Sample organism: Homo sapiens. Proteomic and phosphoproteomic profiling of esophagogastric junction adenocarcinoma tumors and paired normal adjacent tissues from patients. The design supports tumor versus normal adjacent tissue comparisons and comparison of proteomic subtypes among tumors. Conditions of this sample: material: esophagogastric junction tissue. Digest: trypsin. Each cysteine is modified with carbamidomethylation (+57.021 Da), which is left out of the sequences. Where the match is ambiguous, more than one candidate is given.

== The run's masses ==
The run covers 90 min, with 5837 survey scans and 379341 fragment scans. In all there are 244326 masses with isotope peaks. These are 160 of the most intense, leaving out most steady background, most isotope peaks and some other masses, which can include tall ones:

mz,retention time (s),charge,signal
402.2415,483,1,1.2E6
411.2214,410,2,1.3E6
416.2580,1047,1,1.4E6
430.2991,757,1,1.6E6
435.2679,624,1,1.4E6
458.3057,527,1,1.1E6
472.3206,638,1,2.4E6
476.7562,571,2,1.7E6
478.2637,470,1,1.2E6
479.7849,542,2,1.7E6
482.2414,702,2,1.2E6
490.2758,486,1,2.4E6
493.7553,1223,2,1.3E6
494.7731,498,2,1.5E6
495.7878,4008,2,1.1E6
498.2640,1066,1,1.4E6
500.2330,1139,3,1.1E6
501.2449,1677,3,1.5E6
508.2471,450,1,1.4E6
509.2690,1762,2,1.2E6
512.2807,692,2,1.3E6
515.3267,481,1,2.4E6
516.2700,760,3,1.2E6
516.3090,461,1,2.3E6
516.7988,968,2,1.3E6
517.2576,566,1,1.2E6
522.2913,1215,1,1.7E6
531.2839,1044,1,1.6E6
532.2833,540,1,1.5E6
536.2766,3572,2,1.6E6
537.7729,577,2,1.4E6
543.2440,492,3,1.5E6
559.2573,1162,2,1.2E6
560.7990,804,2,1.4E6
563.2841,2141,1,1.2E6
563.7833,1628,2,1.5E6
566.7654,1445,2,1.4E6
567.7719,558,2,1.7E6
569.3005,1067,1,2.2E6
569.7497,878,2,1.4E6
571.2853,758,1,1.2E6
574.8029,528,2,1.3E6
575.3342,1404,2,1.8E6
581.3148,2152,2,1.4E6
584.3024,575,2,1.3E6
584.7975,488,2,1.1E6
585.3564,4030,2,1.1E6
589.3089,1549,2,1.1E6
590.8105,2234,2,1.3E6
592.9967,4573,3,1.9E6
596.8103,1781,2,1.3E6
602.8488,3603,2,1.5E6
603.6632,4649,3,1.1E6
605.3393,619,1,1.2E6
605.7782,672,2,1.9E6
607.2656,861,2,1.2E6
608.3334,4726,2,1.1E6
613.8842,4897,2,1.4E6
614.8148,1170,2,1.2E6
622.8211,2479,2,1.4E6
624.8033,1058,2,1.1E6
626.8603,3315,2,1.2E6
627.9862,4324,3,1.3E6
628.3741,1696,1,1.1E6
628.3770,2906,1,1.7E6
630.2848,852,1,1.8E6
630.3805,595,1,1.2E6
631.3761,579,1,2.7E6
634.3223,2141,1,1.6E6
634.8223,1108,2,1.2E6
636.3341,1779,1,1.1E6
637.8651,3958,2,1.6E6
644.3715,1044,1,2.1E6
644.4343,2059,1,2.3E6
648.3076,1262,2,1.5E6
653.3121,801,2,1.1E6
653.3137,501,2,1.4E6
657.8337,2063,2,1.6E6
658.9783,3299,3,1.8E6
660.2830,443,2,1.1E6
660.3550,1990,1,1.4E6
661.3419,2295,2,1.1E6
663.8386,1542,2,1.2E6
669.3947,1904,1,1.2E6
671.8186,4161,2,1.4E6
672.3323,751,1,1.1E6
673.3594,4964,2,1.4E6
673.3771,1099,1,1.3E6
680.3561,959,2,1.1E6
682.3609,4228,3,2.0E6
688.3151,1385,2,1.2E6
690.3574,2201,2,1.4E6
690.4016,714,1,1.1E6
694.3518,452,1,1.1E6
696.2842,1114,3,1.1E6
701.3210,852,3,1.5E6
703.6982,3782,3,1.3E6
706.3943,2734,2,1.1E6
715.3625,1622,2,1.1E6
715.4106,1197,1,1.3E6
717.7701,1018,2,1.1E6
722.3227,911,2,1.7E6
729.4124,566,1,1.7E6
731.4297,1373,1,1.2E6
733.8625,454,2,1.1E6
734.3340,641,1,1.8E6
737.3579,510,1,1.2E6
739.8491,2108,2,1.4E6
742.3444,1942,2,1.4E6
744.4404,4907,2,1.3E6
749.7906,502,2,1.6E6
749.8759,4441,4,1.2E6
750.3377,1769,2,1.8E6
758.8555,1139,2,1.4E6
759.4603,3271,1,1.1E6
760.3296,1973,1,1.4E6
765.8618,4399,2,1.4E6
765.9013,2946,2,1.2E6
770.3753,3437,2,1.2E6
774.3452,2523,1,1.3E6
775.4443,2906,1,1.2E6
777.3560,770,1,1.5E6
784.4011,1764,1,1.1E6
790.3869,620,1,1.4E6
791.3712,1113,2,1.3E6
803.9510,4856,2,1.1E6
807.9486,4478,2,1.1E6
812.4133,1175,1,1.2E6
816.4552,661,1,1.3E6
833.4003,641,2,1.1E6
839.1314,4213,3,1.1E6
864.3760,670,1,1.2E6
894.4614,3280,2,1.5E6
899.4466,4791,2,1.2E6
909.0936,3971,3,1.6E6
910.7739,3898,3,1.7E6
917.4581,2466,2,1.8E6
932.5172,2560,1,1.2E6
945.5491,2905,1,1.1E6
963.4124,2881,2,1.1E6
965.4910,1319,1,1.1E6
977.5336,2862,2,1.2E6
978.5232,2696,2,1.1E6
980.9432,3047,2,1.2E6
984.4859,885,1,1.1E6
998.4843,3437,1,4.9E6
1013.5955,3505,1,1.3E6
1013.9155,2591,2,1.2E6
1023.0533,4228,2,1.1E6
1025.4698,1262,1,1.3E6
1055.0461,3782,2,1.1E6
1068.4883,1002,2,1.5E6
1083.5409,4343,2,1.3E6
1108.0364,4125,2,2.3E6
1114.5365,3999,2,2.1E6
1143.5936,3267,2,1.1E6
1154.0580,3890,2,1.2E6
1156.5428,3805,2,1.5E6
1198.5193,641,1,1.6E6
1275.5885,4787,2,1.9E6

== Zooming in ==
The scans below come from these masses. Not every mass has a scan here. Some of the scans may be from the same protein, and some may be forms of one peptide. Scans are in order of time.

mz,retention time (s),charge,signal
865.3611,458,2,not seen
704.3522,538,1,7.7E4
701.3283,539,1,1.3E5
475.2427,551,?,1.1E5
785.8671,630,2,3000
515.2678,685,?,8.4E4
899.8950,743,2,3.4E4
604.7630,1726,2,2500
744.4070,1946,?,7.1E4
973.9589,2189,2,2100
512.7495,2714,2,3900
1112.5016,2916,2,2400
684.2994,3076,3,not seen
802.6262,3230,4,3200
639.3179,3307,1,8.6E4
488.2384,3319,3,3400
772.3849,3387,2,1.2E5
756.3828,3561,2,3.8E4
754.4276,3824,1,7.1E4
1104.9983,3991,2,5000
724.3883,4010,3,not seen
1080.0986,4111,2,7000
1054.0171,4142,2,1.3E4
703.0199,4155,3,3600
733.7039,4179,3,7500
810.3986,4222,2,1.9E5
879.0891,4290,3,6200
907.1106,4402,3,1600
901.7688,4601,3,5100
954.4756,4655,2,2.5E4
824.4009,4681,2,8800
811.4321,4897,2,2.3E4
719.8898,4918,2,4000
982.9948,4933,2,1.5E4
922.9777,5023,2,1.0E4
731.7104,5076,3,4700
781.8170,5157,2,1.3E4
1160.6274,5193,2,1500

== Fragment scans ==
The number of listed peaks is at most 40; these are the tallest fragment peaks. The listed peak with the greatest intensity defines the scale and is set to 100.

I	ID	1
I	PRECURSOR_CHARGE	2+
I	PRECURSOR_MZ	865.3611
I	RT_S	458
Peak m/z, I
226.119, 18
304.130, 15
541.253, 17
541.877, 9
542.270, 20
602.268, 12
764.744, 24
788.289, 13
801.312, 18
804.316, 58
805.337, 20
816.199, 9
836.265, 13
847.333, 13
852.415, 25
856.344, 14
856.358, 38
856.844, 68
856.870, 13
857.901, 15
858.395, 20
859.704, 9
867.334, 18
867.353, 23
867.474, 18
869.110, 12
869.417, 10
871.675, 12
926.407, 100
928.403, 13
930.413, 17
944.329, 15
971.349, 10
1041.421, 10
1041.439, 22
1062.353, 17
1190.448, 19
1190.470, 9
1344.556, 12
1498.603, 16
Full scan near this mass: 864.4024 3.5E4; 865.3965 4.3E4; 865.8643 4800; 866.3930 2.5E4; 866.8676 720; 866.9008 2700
Fragment ions:
- y8, 926.41
- precursor-NH3++, 856.84
- b7, 804.32
- precursor-H2O++, 856.36
- y9, 1041.44
- PQ internal, 226.12
- y14++, 801.31
- b13, 1498.60
- b5, 602.27
- y12, 1344.56
Interpretation: KPCDTSDPQCPPDGR [0.90]

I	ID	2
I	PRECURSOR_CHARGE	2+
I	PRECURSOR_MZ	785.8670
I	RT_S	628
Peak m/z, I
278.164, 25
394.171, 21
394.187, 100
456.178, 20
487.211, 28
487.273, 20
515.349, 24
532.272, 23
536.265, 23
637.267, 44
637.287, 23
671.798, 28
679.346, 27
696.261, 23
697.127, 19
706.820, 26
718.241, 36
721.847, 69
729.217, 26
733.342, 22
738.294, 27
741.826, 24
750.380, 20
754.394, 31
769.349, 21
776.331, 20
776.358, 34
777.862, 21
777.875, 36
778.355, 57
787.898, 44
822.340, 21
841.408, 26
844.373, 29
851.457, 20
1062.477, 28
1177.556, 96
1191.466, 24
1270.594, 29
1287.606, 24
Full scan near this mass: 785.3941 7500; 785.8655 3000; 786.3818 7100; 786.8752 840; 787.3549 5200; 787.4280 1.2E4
Fragment ions:
- b4, 394.19
- y10, 1177.56
- y12++, 721.85
- y9-H2O, 1062.48
- y5, 679.35
- y11-H2O, 1287.61
- y6, 750.38
Interpretation: GAHQPDNTAFTQQR [0.90]

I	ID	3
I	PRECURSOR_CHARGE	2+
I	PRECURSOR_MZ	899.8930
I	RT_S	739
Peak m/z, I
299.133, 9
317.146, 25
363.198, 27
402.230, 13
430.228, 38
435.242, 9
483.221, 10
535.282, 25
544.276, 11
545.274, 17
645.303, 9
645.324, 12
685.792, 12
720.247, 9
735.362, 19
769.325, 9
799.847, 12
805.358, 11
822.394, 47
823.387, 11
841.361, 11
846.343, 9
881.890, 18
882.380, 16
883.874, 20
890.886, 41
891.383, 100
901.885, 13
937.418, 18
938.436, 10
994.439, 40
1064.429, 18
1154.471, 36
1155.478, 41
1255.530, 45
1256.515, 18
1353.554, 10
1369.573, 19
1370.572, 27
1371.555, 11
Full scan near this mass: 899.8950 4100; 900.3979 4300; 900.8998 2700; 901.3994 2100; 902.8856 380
Fragment ions:
- precursor-NH3++, 891.38
- y8, 822.39
- y12, 1255.53
- precursor-H2O++, 890.89
- y11 M+1, 1155.48
- y10, 994.44
- b4, 430.23
- y11, 1154.47
- y3, 363.20
- y13 M+1, 1370.57
- y5, 535.28
- b3, 317.15
- y13, 1369.57
- y7, 735.36
- b10, 1064.43
- y9, 937.42
- b6, 645.32
- b7, 805.36
- b5, 544.28
- b3-H2O, 299.13
Interpretation: TTNLNTCGDSAETASTR [0.99]

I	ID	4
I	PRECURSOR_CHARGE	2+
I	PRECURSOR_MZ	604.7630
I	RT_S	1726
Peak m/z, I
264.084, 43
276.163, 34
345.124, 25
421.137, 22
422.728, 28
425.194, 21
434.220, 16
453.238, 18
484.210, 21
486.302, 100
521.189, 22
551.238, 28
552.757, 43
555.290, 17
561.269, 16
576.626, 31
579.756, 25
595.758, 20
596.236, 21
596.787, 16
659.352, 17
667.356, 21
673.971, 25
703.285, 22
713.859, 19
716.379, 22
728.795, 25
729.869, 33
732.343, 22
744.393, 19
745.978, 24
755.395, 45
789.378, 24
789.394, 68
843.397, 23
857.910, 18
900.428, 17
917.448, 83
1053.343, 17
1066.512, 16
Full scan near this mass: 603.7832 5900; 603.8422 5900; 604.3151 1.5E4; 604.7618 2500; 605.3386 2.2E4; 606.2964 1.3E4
Fragment ions:
- y4, 486.30
- y8, 917.45
- y7, 789.39
- a2, 264.08
- y2, 276.16
- precursor-H2O++, 595.76
- y8-NH3, 900.43
Interpretation: CMQGMDPITR [0.90]

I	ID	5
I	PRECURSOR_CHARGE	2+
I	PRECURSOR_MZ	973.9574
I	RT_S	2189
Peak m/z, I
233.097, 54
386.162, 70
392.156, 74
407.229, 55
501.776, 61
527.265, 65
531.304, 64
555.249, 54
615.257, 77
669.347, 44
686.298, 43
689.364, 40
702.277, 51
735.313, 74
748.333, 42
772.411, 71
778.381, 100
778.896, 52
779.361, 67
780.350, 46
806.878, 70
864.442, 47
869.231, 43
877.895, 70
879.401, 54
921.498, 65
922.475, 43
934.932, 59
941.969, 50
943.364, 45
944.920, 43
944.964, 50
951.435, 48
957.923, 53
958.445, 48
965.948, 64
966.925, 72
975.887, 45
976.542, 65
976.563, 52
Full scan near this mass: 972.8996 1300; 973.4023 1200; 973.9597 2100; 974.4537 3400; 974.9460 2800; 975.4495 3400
Fragment ions:
- y13++, 778.38
- b3, 392.16
- y6, 779.36
- y3, 407.23
Interpretation: YNNPAMLHNIDQEM[+15.9949]LK [0.60]

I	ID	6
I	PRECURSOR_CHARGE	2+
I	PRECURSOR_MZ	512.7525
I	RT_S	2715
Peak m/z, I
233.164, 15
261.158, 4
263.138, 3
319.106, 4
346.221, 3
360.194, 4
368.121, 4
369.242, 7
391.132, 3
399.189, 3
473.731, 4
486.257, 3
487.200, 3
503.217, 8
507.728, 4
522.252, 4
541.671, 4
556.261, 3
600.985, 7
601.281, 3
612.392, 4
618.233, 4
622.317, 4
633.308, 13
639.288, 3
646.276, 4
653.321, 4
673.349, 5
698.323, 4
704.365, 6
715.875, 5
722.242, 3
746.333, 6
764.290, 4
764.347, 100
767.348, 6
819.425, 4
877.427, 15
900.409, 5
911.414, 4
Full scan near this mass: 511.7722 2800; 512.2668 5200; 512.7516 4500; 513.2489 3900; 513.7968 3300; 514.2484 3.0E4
Fragment ions:
- y6, 764.35
- y7, 877.43
- a2, 233.16
- y5, 633.31
- IMEE internal, 503.22
- y6-H2O, 746.33
- b2, 261.16
- y4-H2O, 486.26
- EELD internal, 487.20
Interpretation: FIMEELDK [0.90]

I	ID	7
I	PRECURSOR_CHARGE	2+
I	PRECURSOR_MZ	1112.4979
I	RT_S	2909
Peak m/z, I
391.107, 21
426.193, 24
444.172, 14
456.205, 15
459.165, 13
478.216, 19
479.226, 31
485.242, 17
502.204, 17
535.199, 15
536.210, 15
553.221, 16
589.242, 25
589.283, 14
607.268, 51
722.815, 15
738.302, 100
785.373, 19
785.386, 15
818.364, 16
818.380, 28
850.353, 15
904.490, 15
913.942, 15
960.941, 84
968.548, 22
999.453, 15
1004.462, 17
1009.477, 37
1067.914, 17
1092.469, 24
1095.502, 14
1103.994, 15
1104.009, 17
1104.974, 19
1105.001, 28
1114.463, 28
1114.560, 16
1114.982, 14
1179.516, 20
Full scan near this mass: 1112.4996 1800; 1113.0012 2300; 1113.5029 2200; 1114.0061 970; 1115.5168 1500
Fragment ions:
- y6, 738.30
- y18++, 960.94
- y5, 607.27
- y9, 1009.48
- y15++, 818.38
- b6, 589.24
- b8, 785.37
- y19++, 1004.46
- precursor-NH3++, 1103.99
Interpretation: ESSPTSPVAETEGTIMEESSR [0.90]

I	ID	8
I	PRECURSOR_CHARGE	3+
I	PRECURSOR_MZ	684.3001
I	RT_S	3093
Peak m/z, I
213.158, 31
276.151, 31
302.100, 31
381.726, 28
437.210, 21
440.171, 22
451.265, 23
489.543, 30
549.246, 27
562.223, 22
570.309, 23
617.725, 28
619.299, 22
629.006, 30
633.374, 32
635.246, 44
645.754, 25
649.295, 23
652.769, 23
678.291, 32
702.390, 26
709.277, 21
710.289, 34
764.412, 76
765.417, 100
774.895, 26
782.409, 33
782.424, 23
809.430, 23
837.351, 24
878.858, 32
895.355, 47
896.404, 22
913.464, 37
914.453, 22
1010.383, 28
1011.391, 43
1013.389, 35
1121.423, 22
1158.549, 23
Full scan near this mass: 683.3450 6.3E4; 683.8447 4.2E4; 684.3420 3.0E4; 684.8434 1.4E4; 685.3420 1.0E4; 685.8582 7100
Fragment ions:
- b7-H2O, 764.41
- y7, 895.36
- y10++, 635.25
- b8, 913.46
- precursor-H2O+++, 678.29
- b6-H2O, 633.37
- y2, 276.15
- y8, 1010.38
- y5, 549.25
- b4, 451.27
- b7, 782.42
- y9-NH3, 1121.42
- y6, 709.28
Interpretation: LTHVISMMQDWCASDEK [0.99]

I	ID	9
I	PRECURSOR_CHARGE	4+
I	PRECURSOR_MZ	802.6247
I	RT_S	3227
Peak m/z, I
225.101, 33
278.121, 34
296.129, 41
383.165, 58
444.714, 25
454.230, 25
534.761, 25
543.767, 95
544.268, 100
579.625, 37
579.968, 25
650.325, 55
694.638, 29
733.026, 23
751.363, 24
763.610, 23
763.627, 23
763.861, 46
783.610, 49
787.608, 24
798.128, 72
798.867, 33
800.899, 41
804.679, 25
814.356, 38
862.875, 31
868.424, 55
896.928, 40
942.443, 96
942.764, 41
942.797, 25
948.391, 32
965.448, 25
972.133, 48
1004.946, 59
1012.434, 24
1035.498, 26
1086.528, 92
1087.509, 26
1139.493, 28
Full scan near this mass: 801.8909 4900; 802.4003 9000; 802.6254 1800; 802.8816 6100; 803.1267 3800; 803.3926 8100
Fragment ions:
- y9++ M+1, 544.27
- y24+++, 942.44
- y9++, 543.77
- y9, 1086.53
- precursor-H2O++++, 798.13
- b18++, 1004.95
- b4, 383.17
- y5, 650.33
- y15++, 868.42
- b6-H2O++, 296.13
- b3-H2O, 278.12
- b17++, 948.39
- b15++, 862.88
- b11, 1139.49
- y7++, 444.71
- y9-H2O++, 534.76
- y6, 751.36
- y18+++, 733.03
Interpretation: GTHSPESDSIQWFHN[+0.9840]GNLIPTHTQPSYR [0.75]; GTHSPESDSIQWFHNGN[+0.9840]LIPTHTQPSYR [0.10]
The site of the modification is ambiguous.

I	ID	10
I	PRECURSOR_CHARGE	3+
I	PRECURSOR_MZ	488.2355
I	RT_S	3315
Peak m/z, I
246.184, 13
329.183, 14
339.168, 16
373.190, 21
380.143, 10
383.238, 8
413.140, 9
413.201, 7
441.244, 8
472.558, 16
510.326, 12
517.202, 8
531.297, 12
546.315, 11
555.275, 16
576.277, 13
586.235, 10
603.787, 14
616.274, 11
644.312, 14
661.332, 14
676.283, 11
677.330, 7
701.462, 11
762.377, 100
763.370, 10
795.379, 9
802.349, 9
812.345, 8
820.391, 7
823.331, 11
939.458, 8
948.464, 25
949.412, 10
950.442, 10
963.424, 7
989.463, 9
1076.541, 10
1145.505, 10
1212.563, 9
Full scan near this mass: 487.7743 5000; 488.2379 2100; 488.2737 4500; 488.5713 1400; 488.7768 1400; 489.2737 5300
Fragment ions:
- y6, 762.38
- y7, 948.46
- y5, 661.33
- b4, 329.18
- y5-NH3, 644.31
- y2, 246.18
- TDY internal, 380.14
- TDYH internal, 517.20
- y3, 383.24
Interpretation: SGIAWWTDYHVK [0.99]

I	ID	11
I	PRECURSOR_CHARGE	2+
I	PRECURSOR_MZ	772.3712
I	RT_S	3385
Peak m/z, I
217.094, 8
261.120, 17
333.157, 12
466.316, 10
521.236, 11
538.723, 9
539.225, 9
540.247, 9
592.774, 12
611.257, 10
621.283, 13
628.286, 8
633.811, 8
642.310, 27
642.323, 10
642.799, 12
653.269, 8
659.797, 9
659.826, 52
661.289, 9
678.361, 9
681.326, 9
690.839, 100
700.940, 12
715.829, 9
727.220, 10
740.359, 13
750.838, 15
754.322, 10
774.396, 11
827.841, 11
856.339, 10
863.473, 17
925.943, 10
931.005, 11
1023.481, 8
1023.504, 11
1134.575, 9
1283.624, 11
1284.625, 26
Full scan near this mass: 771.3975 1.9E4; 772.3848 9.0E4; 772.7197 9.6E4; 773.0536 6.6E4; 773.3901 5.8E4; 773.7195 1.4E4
Fragment ions:
- y13++, 690.84
- y12++, 642.31
- b2, 261.12
- y9, 863.47
- y12, 1283.62
- b4, 521.24
- y10, 1023.50
- y12-NH3++, 633.81
Interpretation: YPPYCGGGGFLLSR [0.90]

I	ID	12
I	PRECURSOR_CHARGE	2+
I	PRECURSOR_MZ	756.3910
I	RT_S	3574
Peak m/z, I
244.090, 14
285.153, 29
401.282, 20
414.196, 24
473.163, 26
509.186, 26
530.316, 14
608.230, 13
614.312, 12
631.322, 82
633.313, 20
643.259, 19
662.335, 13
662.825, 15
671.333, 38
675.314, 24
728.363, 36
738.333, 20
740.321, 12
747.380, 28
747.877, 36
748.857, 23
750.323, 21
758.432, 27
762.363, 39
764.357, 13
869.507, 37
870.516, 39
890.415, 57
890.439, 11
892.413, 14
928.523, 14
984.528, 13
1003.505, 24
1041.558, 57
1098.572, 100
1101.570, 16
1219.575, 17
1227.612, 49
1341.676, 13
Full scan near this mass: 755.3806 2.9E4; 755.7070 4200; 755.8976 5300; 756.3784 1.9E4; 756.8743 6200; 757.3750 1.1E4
Fragment ions:
- y10, 1098.57
- y9, 1041.56
- y11, 1227.61
- y7 M+1, 870.52
- y12++, 671.33
- y7, 869.51
- precursor-NH3++, 747.88
- b3, 285.15
- precursor-H2O++, 747.38
- b4, 414.20
- b8-H2O, 738.33
- y3, 401.28
- b7, 643.26
- y12-NH3++, 662.83
- NE internal, 244.09
- y4, 530.32
- y8, 984.53
- y12, 1341.68
- y12-H2O++, 662.34
- y11++, 614.31
Interpretation: GINEGGDLPEELLR [0.99]

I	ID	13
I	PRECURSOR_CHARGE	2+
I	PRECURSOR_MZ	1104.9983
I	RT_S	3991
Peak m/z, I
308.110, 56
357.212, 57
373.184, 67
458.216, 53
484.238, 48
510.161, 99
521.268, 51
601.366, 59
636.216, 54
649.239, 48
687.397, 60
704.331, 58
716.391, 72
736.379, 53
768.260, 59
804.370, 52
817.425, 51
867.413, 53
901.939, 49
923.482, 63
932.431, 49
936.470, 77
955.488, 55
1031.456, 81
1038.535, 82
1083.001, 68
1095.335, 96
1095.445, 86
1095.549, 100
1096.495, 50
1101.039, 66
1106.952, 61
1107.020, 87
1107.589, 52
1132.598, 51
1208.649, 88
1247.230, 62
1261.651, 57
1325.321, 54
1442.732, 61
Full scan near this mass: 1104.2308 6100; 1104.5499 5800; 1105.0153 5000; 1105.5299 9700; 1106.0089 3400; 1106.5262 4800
Fragment ions:
- b4, 510.16
- y19++, 1031.46
- y8, 936.47
- y6, 716.39
- y5, 601.37
- b7, 768.26
- b2, 308.11
- b6-H2O, 636.22
- precursor-NH3++, 1096.50
Interpretation: FCDSSGNSFAVTGYDLAEIR [0.90]

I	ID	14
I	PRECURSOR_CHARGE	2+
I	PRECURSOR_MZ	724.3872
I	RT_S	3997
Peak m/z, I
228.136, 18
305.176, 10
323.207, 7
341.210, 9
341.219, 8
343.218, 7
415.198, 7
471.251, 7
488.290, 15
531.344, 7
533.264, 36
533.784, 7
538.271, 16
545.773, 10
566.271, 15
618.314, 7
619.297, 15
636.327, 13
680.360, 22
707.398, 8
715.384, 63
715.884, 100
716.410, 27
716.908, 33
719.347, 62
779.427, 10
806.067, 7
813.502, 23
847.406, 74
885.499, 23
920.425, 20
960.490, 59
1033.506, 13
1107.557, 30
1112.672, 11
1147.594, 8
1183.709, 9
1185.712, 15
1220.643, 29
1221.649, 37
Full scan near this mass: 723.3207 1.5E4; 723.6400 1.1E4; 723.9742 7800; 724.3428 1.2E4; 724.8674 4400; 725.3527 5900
Fragment ions:
- precursor-H2O++ M+1, 715.88
- y6, 847.41
- precursor-H2O++, 715.38
- y5, 719.35
- y7, 960.49
- y9 M+1, 1221.65
- y4, 533.26
- y8, 1107.56
- y9, 1220.64
- b2, 228.14
- b4, 488.29
- y8-NH3++, 545.77
- b3, 341.22
- b3-H2O, 323.21
- y6-H2O++, 415.20
Interpretation: QVLFLQWQETR [0.99]

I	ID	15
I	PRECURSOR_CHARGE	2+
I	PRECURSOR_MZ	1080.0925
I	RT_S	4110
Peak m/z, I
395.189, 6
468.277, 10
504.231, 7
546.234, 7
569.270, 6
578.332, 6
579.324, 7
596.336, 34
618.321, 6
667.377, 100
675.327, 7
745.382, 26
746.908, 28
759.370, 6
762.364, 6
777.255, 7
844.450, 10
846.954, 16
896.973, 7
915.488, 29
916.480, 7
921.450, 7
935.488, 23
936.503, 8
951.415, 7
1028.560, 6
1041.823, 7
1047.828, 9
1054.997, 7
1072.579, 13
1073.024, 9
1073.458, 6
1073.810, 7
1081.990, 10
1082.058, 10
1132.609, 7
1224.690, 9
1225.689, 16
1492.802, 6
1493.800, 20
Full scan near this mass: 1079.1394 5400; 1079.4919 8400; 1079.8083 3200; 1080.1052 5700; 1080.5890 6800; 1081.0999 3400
Fragment ions:
- b7, 667.38
- b6, 596.34
- y8, 915.49
- y14++, 746.91
- y6, 745.38
- b10, 935.49
- b5, 468.28
- y7, 844.45
- y11, 1224.69
- y4, 504.23
- y17++, 896.97
- b6-H2O, 578.33
- y9, 1028.56
- y14, 1492.80
Interpretation: [+26.0157]-LGGLTQAPGNPVLAVQINQDK [0.40]

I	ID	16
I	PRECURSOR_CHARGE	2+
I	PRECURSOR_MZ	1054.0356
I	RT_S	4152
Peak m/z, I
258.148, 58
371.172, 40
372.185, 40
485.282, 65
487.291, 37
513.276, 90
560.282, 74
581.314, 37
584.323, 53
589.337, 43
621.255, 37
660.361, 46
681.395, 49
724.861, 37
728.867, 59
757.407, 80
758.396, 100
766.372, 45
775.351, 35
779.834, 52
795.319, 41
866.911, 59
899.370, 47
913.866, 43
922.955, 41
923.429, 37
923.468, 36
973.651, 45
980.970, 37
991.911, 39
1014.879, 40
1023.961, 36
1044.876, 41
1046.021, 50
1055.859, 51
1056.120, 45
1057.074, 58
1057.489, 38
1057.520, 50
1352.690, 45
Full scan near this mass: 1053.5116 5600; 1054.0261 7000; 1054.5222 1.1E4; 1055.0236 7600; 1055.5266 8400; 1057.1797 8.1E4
Fragment ions:
- b4, 513.28
- b6, 757.41
- a4, 485.28
- y6, 660.36
- y16++, 922.96
- y3-NH3, 372.19
- b17++, 980.97
Interpretation: YVLHMIEDGEIFASINQK [0.90]

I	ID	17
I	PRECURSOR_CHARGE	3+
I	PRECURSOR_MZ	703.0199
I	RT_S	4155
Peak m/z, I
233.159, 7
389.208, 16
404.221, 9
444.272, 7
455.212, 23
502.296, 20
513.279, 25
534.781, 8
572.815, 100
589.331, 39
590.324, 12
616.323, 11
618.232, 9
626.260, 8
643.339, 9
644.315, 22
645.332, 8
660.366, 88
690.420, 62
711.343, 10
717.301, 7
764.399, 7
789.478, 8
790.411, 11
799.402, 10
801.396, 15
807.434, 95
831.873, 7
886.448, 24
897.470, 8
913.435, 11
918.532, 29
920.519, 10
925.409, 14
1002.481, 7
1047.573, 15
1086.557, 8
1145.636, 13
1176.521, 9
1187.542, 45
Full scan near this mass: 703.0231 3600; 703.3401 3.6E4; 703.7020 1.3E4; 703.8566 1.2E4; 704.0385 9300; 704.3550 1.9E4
Fragment ions:
- y7, 807.43
- y6, 660.37
- b10, 1187.54
- y5, 589.33
- b4, 513.28
- b7, 886.45
- b5, 644.32
- y4, 502.30
- y3, 389.21
- y7-NH3, 790.41
- a5, 616.32
- y8, 920.52
- y7++, 404.22
- y6-NH3, 643.34
Interpretation: YVLHMIEDGEIFASINQK [0.99]

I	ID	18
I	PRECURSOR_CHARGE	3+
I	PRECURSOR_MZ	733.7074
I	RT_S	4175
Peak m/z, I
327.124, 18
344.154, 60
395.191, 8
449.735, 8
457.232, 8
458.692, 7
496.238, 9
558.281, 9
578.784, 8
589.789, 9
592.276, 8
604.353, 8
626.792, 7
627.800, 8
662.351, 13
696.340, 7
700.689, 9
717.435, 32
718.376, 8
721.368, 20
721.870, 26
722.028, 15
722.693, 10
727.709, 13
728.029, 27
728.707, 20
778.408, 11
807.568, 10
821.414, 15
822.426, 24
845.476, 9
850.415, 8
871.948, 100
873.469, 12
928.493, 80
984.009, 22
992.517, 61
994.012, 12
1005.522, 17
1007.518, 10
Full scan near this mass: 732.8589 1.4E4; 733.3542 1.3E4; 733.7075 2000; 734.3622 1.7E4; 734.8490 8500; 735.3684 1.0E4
Fragment ions:
- y15++, 871.95
- y16++, 928.49
- y17++, 992.52
- b3, 344.15
- y6, 717.44
- precursor-NH3+++, 728.03
- y12++ M+1, 721.87
- y17-NH3++, 984.01
- y12++, 721.37
- b3-NH3, 327.12
- y8, 1005.52
- y14++, 821.41
- precursor-H2O+++, 727.71
- y7, 845.48
- b5, 558.28
- b4, 457.23
- y5, 604.35
Interpretation: TNQLTSIHADLCQLCLLAK [0.99]

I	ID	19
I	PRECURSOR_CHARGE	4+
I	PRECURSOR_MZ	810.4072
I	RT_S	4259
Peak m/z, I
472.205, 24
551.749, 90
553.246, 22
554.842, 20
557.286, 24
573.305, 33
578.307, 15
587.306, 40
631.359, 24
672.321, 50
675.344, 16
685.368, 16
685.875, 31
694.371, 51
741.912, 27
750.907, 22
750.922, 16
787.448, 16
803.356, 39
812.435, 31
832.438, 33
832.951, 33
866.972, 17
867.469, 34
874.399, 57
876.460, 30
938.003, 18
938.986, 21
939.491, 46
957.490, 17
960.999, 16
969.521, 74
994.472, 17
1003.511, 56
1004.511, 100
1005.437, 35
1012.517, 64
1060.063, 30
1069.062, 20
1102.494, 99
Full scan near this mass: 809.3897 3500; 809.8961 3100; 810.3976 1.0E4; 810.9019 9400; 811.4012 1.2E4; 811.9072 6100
Fragment ions:
- y9, 1102.49
- y9++, 551.75
- b18++, 1012.52
- y7, 874.40
- b18-H2O++, 1003.51
- b13++, 694.37
- y5, 672.32
- b9, 939.49
- b11++, 587.31
- y6, 803.36
- y8, 1005.44
- b15++, 832.44
- b19-H2O++, 1060.06
- b14-H2O++, 741.91
- y3, 472.21
- b19++, 1069.06
- b18+++, 675.34
- b14++, 750.92
- b13-H2O++, 685.37
- b11-H2O++, 578.31
Interpretation: NIGSNRPLSPHITIYSWSLPMAMSICHR [0.90]

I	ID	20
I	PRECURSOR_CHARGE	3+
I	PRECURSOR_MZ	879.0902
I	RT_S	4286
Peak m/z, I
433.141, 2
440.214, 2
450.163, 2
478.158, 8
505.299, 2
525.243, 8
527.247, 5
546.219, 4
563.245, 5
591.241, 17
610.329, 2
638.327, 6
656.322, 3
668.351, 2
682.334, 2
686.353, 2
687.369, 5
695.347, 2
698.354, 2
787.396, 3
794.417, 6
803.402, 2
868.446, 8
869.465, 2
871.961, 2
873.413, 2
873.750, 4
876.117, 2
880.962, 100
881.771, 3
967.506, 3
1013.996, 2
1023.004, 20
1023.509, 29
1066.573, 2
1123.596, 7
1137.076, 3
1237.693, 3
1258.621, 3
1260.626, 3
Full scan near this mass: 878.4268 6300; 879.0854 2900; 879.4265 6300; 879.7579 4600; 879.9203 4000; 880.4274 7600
Fragment ions:
- y19++ M+1, 1023.51
- y19++, 1023.00
- b5, 591.24
- b4, 478.16
- y7-NH3, 794.42
- b5-CH4SO, 527.25
- a5, 563.25
- precursor-NH3+++ M+1, 873.75
- y12, 1258.62
- y19-H2O++, 1014.00
- y6, 698.35
- a4, 450.16
- y13++, 686.35
- y15++, 803.40
- precursor-NH3+++, 873.41
- PNEV internal, 440.21
Interpretation: M[+15.9949]SENIPNEVYALGAFDGLHTVEGR [0.90]

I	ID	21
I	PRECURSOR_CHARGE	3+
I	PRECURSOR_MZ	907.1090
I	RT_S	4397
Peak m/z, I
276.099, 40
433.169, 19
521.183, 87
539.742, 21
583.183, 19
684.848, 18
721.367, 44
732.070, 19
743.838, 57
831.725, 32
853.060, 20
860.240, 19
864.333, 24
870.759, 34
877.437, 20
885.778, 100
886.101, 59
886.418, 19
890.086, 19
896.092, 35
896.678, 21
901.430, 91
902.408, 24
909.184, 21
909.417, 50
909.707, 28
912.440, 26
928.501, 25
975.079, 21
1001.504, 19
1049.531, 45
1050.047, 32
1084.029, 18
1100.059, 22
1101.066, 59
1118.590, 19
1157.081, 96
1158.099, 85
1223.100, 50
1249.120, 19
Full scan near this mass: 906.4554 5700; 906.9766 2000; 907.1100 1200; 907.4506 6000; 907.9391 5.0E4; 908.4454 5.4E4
Fragment ions:
- y20++, 1157.08
- precursor-NH3+++, 901.43
- b4, 521.18
- b13++, 743.84
- y18++, 1049.53
- y12++, 721.37
- b2, 276.10
- y16++, 928.50
- b7, 864.33
- y19++, 1100.06
- y9, 1118.59
Interpretation: M[+15.9949]QMNTNQLTSIHADLCQLCLLAK [0.85]

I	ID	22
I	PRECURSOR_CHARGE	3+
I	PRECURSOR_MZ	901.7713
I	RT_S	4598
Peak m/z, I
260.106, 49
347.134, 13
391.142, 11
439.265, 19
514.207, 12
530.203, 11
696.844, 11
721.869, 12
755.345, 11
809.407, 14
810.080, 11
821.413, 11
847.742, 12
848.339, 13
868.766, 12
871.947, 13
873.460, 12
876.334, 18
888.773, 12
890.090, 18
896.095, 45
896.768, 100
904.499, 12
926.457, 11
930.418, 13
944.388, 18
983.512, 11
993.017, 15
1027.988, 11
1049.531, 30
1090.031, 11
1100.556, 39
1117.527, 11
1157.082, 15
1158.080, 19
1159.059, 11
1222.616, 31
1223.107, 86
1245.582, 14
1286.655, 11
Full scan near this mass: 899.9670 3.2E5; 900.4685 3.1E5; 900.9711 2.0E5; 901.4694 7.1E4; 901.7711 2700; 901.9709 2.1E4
Against scan 21, this peptide measures about 16.01 Da lighter. The peaks in common include that scan's y18++ and y20++. Moved by the same mass: scan 21's b7 to 848.34.
Fragment ions:
- y21++ M+1, 1223.11
- b2, 260.11
- precursor-NH3+++, 896.10
- y21++, 1222.62
- y18++, 1049.53
- b8-NH3, 944.39
- y20++, 1157.08
- b11-NH3, 1245.58
- b7, 848.34
- MNT internal, 347.13
- y15++, 871.95
- b3, 391.14
- y14++, 821.41
- y17-H2O++, 983.51
- y22++, 1286.66
Interpretation: MQMNTNQLTSIHADLCQLCLLAK [0.90]

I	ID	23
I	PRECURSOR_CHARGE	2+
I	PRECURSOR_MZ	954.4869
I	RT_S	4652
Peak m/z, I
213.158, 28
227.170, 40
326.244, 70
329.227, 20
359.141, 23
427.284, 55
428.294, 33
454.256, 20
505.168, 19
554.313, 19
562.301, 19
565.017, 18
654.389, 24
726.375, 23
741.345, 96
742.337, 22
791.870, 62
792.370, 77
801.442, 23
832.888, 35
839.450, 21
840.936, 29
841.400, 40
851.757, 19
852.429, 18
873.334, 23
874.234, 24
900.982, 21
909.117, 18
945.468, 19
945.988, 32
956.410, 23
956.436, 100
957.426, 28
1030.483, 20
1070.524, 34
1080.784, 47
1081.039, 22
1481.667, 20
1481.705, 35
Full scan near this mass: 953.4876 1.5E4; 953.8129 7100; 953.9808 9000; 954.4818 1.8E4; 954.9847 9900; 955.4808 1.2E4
Fragment ions:
- y7, 956.44
- y12++, 741.35
- y13++ M+1, 792.37
- b3, 326.24
- y13++, 791.87
- b4, 427.28
- y14++, 841.40
- y14-NH3++, 832.89
- IV internal, 213.16
- b8, 839.45
- y12, 1481.67
- precursor-H2O++, 945.47
Interpretation: IIVTPEDAIYGWNFNR [0.70]

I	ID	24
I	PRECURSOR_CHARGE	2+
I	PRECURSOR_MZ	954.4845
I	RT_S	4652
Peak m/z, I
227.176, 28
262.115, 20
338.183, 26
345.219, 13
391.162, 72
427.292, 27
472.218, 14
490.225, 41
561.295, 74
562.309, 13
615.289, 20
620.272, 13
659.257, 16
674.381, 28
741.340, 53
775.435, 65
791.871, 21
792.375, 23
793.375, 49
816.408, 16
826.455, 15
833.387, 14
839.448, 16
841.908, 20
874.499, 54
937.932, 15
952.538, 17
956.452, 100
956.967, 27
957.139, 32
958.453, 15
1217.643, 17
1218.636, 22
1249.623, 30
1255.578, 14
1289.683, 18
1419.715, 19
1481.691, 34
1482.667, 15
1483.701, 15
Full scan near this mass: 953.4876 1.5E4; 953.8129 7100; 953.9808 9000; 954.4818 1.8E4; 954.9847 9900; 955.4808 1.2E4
Fragment ions:
- y7, 956.45
- y12++, 741.34
- y6, 793.38
- y12, 1481.69
- b2, 227.18
- b4, 427.29
- y13++ M+1, 792.38
- y13++, 791.87
- b9, 952.54
- b8, 839.45
- y10, 1255.58
Interpretation: IIVTPEDAIYGWNFNR [0.90]

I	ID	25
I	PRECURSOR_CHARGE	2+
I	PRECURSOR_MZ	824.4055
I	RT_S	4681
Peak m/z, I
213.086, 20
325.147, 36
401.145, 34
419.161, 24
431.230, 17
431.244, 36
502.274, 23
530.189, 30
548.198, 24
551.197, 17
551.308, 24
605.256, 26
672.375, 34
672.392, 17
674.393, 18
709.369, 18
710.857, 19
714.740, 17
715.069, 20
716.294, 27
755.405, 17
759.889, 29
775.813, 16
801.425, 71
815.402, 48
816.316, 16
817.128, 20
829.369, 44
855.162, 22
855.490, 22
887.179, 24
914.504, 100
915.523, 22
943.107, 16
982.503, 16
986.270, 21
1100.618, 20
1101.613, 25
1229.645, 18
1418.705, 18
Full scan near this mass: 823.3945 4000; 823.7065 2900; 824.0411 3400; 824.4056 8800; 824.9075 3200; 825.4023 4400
Fragment ions:
- y8, 914.50
- y7, 801.43
- precursor-H2O++, 815.40
- b8-H2O, 829.37
- y3, 431.24
- y6, 672.38
- b4-H2O, 401.15
- b5-H2O, 530.19
- y14++, 759.89
- b7-H2O, 716.29
- y10 M+1, 1101.61
- b4, 419.16
- b5, 548.20
- y4, 502.27
- b2-H2O, 213.09
- y10, 1100.62
- y11, 1229.65
- y13++, 709.37
Interpretation: ETGMESVIEAVAHFK [0.99]

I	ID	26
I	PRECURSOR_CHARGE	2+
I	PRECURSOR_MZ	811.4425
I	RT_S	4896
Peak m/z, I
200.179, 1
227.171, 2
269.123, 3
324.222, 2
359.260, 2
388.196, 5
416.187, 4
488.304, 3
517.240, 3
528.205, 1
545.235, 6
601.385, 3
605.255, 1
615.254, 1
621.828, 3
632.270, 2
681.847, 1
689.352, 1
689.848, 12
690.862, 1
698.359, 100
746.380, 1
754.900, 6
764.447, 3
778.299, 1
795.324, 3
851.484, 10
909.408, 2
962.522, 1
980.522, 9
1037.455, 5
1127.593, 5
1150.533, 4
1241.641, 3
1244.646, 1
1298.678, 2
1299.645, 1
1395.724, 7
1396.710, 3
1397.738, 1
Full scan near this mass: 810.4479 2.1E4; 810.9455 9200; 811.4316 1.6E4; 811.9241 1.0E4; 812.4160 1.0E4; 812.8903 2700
Fragment ions:
- y12++, 698.36
- y12-NH3++, 689.85
- y7, 851.48
- y8, 980.52
- y12, 1395.72
- PGNFE internal, 545.24
- y13++, 754.90
- y9, 1127.59
- PGNF internal, 416.19
- y10, 1241.64
- PGN internal, 269.12
- y6, 764.45
- y4, 488.30
- y5, 601.39
- b2, 227.17
- y11, 1298.68
- y3, 359.26
- b3, 324.22
- y13-NH3++, 746.38
- y12-H2O++, 689.35
- y8-H2O, 962.52
Interpretation: LLPGNFESYLELVK [0.99]

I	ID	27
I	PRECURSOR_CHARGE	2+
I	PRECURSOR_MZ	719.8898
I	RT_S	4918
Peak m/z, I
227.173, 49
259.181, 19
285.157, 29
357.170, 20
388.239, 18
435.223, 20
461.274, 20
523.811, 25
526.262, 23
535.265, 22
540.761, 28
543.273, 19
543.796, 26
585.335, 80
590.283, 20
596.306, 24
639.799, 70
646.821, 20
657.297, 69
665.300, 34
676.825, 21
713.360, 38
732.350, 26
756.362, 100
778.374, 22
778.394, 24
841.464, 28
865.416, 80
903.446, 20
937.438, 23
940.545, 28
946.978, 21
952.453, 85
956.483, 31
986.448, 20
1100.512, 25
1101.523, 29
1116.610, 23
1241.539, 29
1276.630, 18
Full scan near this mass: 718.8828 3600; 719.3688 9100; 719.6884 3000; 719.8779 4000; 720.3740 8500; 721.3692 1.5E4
Fragment ions:
- y9, 952.45
- y8, 865.42
- b2, 227.17
- y6, 665.30
- y7, 778.39
- LIFS internal, 461.27
- IFSS internal, 435.22
Interpretation: LLIFSSISWMGGK [0.90]

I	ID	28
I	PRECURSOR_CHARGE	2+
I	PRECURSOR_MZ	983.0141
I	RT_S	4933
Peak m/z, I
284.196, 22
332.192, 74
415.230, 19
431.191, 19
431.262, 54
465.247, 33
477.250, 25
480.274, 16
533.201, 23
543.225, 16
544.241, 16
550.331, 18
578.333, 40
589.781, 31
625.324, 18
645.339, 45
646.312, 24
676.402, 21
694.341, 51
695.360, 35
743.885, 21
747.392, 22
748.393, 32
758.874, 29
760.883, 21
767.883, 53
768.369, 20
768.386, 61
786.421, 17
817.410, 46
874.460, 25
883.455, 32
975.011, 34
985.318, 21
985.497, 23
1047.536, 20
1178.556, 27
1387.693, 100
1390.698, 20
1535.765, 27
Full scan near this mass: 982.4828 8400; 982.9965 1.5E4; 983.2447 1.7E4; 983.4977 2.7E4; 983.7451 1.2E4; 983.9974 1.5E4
Fragment ions:
- y11, 1387.69
- b3, 332.19
- y12++ M+1, 768.39
- b4, 431.26
- y12++, 767.88
- y11++, 694.34
- y13++, 817.41
- y5, 645.34
- b5, 578.33
- y7, 883.46
- y12-H2O++, 758.87
- ALV internal, 284.20
Interpretation: FALVFPLMYHTWNGIR [0.90]

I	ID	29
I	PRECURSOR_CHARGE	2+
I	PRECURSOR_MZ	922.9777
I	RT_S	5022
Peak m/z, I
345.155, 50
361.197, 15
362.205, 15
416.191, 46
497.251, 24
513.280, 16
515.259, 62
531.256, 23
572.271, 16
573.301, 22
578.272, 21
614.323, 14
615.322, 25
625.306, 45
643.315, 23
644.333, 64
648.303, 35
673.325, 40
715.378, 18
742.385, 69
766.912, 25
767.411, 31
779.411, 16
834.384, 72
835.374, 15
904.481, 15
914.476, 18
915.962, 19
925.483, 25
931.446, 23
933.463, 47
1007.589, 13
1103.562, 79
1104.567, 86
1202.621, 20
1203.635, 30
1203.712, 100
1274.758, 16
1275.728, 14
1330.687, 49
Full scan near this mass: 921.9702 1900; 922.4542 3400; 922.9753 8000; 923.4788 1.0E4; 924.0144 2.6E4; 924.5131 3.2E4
Fragment ions:
- y9 M+1, 1104.57
- y9, 1103.56
- y6, 834.38
- b8, 742.39
- b5, 515.26
- b3, 345.16
- y12, 1330.69
- y7, 933.46
- b4, 416.19
- b7-H2O, 625.31
- y5, 648.30
- y10 M+1, 1203.64
- a7, 615.32
- b5-H2O, 497.25
- b7, 643.32
- y10, 1202.62
- y13++, 715.38
- y15++, 779.41
- b6, 572.27
- y2, 361.20
Interpretation: TWGAVGAVGLVWATDWR [0.99]

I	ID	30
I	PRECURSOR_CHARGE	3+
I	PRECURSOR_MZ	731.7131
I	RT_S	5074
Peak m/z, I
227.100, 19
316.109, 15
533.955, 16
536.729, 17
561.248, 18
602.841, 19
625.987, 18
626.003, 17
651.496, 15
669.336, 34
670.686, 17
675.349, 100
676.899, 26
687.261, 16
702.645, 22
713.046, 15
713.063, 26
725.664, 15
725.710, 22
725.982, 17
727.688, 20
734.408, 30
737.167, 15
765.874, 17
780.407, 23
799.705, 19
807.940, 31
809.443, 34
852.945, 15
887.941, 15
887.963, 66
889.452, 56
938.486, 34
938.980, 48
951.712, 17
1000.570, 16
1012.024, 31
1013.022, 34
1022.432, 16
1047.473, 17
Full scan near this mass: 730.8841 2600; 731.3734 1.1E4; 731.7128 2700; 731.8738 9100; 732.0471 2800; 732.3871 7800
Fragment ions:
- y15++, 887.96
- y16++ M+1, 938.98
- y16++, 938.49
- y17++, 1012.02
- y14++, 807.94
- y13++, 734.41
- y12++, 676.90
- precursor-H2O+++, 725.71
- b5-H2O, 561.25
Interpretation: GIFTCFDILFHDPAVTLVK [0.90]

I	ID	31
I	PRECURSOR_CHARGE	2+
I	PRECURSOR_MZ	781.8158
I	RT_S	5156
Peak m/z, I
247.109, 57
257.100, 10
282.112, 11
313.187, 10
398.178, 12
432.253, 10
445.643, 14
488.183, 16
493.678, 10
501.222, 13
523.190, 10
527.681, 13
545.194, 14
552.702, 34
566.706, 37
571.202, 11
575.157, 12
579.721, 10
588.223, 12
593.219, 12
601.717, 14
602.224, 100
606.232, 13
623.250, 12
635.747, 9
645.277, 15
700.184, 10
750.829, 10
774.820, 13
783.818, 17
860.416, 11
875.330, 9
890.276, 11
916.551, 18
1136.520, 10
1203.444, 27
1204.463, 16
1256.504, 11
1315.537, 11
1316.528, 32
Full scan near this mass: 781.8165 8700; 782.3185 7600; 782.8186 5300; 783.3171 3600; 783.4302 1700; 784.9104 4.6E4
Fragment ions: nothing assigned
Interpretation: no reliable match

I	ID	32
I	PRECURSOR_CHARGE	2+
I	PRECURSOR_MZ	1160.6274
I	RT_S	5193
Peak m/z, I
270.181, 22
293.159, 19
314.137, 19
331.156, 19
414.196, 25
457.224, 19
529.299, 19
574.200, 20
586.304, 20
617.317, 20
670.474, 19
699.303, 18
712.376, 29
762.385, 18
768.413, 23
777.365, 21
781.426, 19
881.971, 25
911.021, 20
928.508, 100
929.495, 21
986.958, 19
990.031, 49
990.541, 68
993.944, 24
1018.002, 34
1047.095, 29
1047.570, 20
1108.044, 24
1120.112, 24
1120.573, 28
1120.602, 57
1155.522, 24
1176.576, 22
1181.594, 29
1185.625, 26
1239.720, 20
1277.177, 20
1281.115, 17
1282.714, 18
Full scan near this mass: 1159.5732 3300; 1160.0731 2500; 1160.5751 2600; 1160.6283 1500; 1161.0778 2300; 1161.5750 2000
Fragment ions:
- y8, 928.51
- y17++ M+1, 990.54
- y17++, 990.03
- y11, 1239.72
Interpretation: NLNPVWDEIVVLPIQSLDQK [0.60]

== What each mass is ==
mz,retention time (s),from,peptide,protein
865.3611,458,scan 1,KPCDTSDPQCPPDGR,VNN1
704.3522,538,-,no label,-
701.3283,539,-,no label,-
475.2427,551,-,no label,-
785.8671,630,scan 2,GAHQPDNTAFTQQR,TMEM30B
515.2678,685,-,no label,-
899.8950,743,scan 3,TTNLNTCGDSAETASTR,VNN1
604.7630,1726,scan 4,CMQGMDPITR,UBR2
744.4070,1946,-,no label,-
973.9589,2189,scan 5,YNNPAMLHNIDQEM[+15.9949]LK (uncertain),"COPS3, if the peptide is right"
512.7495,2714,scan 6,FIMEELDK,PANX1
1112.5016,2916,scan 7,ESSPTSPVAETEGTIMEESSR,UBR2
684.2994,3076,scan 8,LTHVISMMQDWCASDEK,UBR2
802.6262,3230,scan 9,GTHSPESDSIQWFHN[+0.9840]GNLIPTHTQPSYR (site uncertain),FCGR2B (or a close relative)
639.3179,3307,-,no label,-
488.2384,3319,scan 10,SGIAWWTDYHVK,TMEM30B
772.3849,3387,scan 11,YPPYCGGGGFLLSR,B3GNT3
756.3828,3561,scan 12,GINEGGDLPEELLR,CYTH2 (or a close relative)
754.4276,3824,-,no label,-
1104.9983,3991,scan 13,FCDSSGNSFAVTGYDLAEIR,WDR54
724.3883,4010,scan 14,QVLFLQWQETR,B3GNT3
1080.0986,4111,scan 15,[+26.0157]-LGGLTQAPGNPVLAVQINQDK (only a guess),"U2AF2, if the peptide is right"
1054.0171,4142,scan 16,YVLHMIEDGEIFASINQK,COPS3
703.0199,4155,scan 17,YVLHMIEDGEIFASINQK,COPS3
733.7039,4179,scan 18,TNQLTSIHADLCQLCLLAK,COPS3
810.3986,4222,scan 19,NIGSNRPLSPHITIYSWSLPMAMSICHR,SDHC
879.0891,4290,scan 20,M[+15.9949]SENIPNEVYALGAFDGLHTVEGR,VNN1
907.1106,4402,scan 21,M[+15.9949]QMNTNQLTSIHADLCQLCLLAK,COPS3
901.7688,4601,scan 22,MQMNTNQLTSIHADLCQLCLLAK,COPS3
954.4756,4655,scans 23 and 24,IIVTPEDAIYGWNFNR,VNN1
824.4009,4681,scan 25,ETGMESVIEAVAHFK,UBR2
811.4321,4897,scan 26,LLPGNFESYLELVK,SDHC
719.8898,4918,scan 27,LLIFSSISWMGGK,TMEM30B
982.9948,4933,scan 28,FALVFPLMYHTWNGIR,SDHC
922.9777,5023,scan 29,TWGAVGAVGLVWATDWR,UQCR11
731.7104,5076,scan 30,GIFTCFDILFHDPAVTLVK,VNN1
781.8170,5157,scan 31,no label,-
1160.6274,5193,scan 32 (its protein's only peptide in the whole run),NLNPVWDEIVVLPIQSLDQK (uncertain),"MCTP2, if the peptide is right (rests on one peptide)"

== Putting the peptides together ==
- Scans 1, 3, 20, 24 and 30: 5 peptides of Pantetheinase (VNN1, O95497). These scans cover residues 74-89, 143-157, 207-225, 369-392 and 405-421 of its 513 residues. Scan 23 may belong here too.
- Scans 2, 10 and 27: 3 peptides of Cell cycle control protein 50B (TMEM30B, Q3MIR4). These scans cover residues 9-22, 194-205 and 301-313 of its 351 residues.
- Scans 4, 7, 8 and 25: 4 peptides of E3 ubiquitin-protein ligase UBR2 (UBR2, Q8IWV8). These scans cover residues 513-522, 544-560, 807-821 and 1004-1024 of its 1755 residues.
- Scans 11 and 14: 2 peptides of N-acetyllactosaminide beta-1,3-N-acetylglucosaminyltransferase 3 (B3GNT3, Q9Y2A9). These scans cover residues 189-199 and 264-277 of its 372 residues.
- Scans 16, 17, 18, 21 and 22: 3 peptides of COP9 signalosome complex subunit 3 (COPS3, Q9UNS2). These scans cover residues 131-153 and 337-354 of its 423 residues. Scan 5 may belong here too.
- Scans 19, 26 and 28: 3 peptides of Succinate dehydrogenase cytochrome b560 subunit, mitochondrial (SDHC, Q99643). These scans cover residues 45-72, 91-104 and 118-133 of its 169 residues.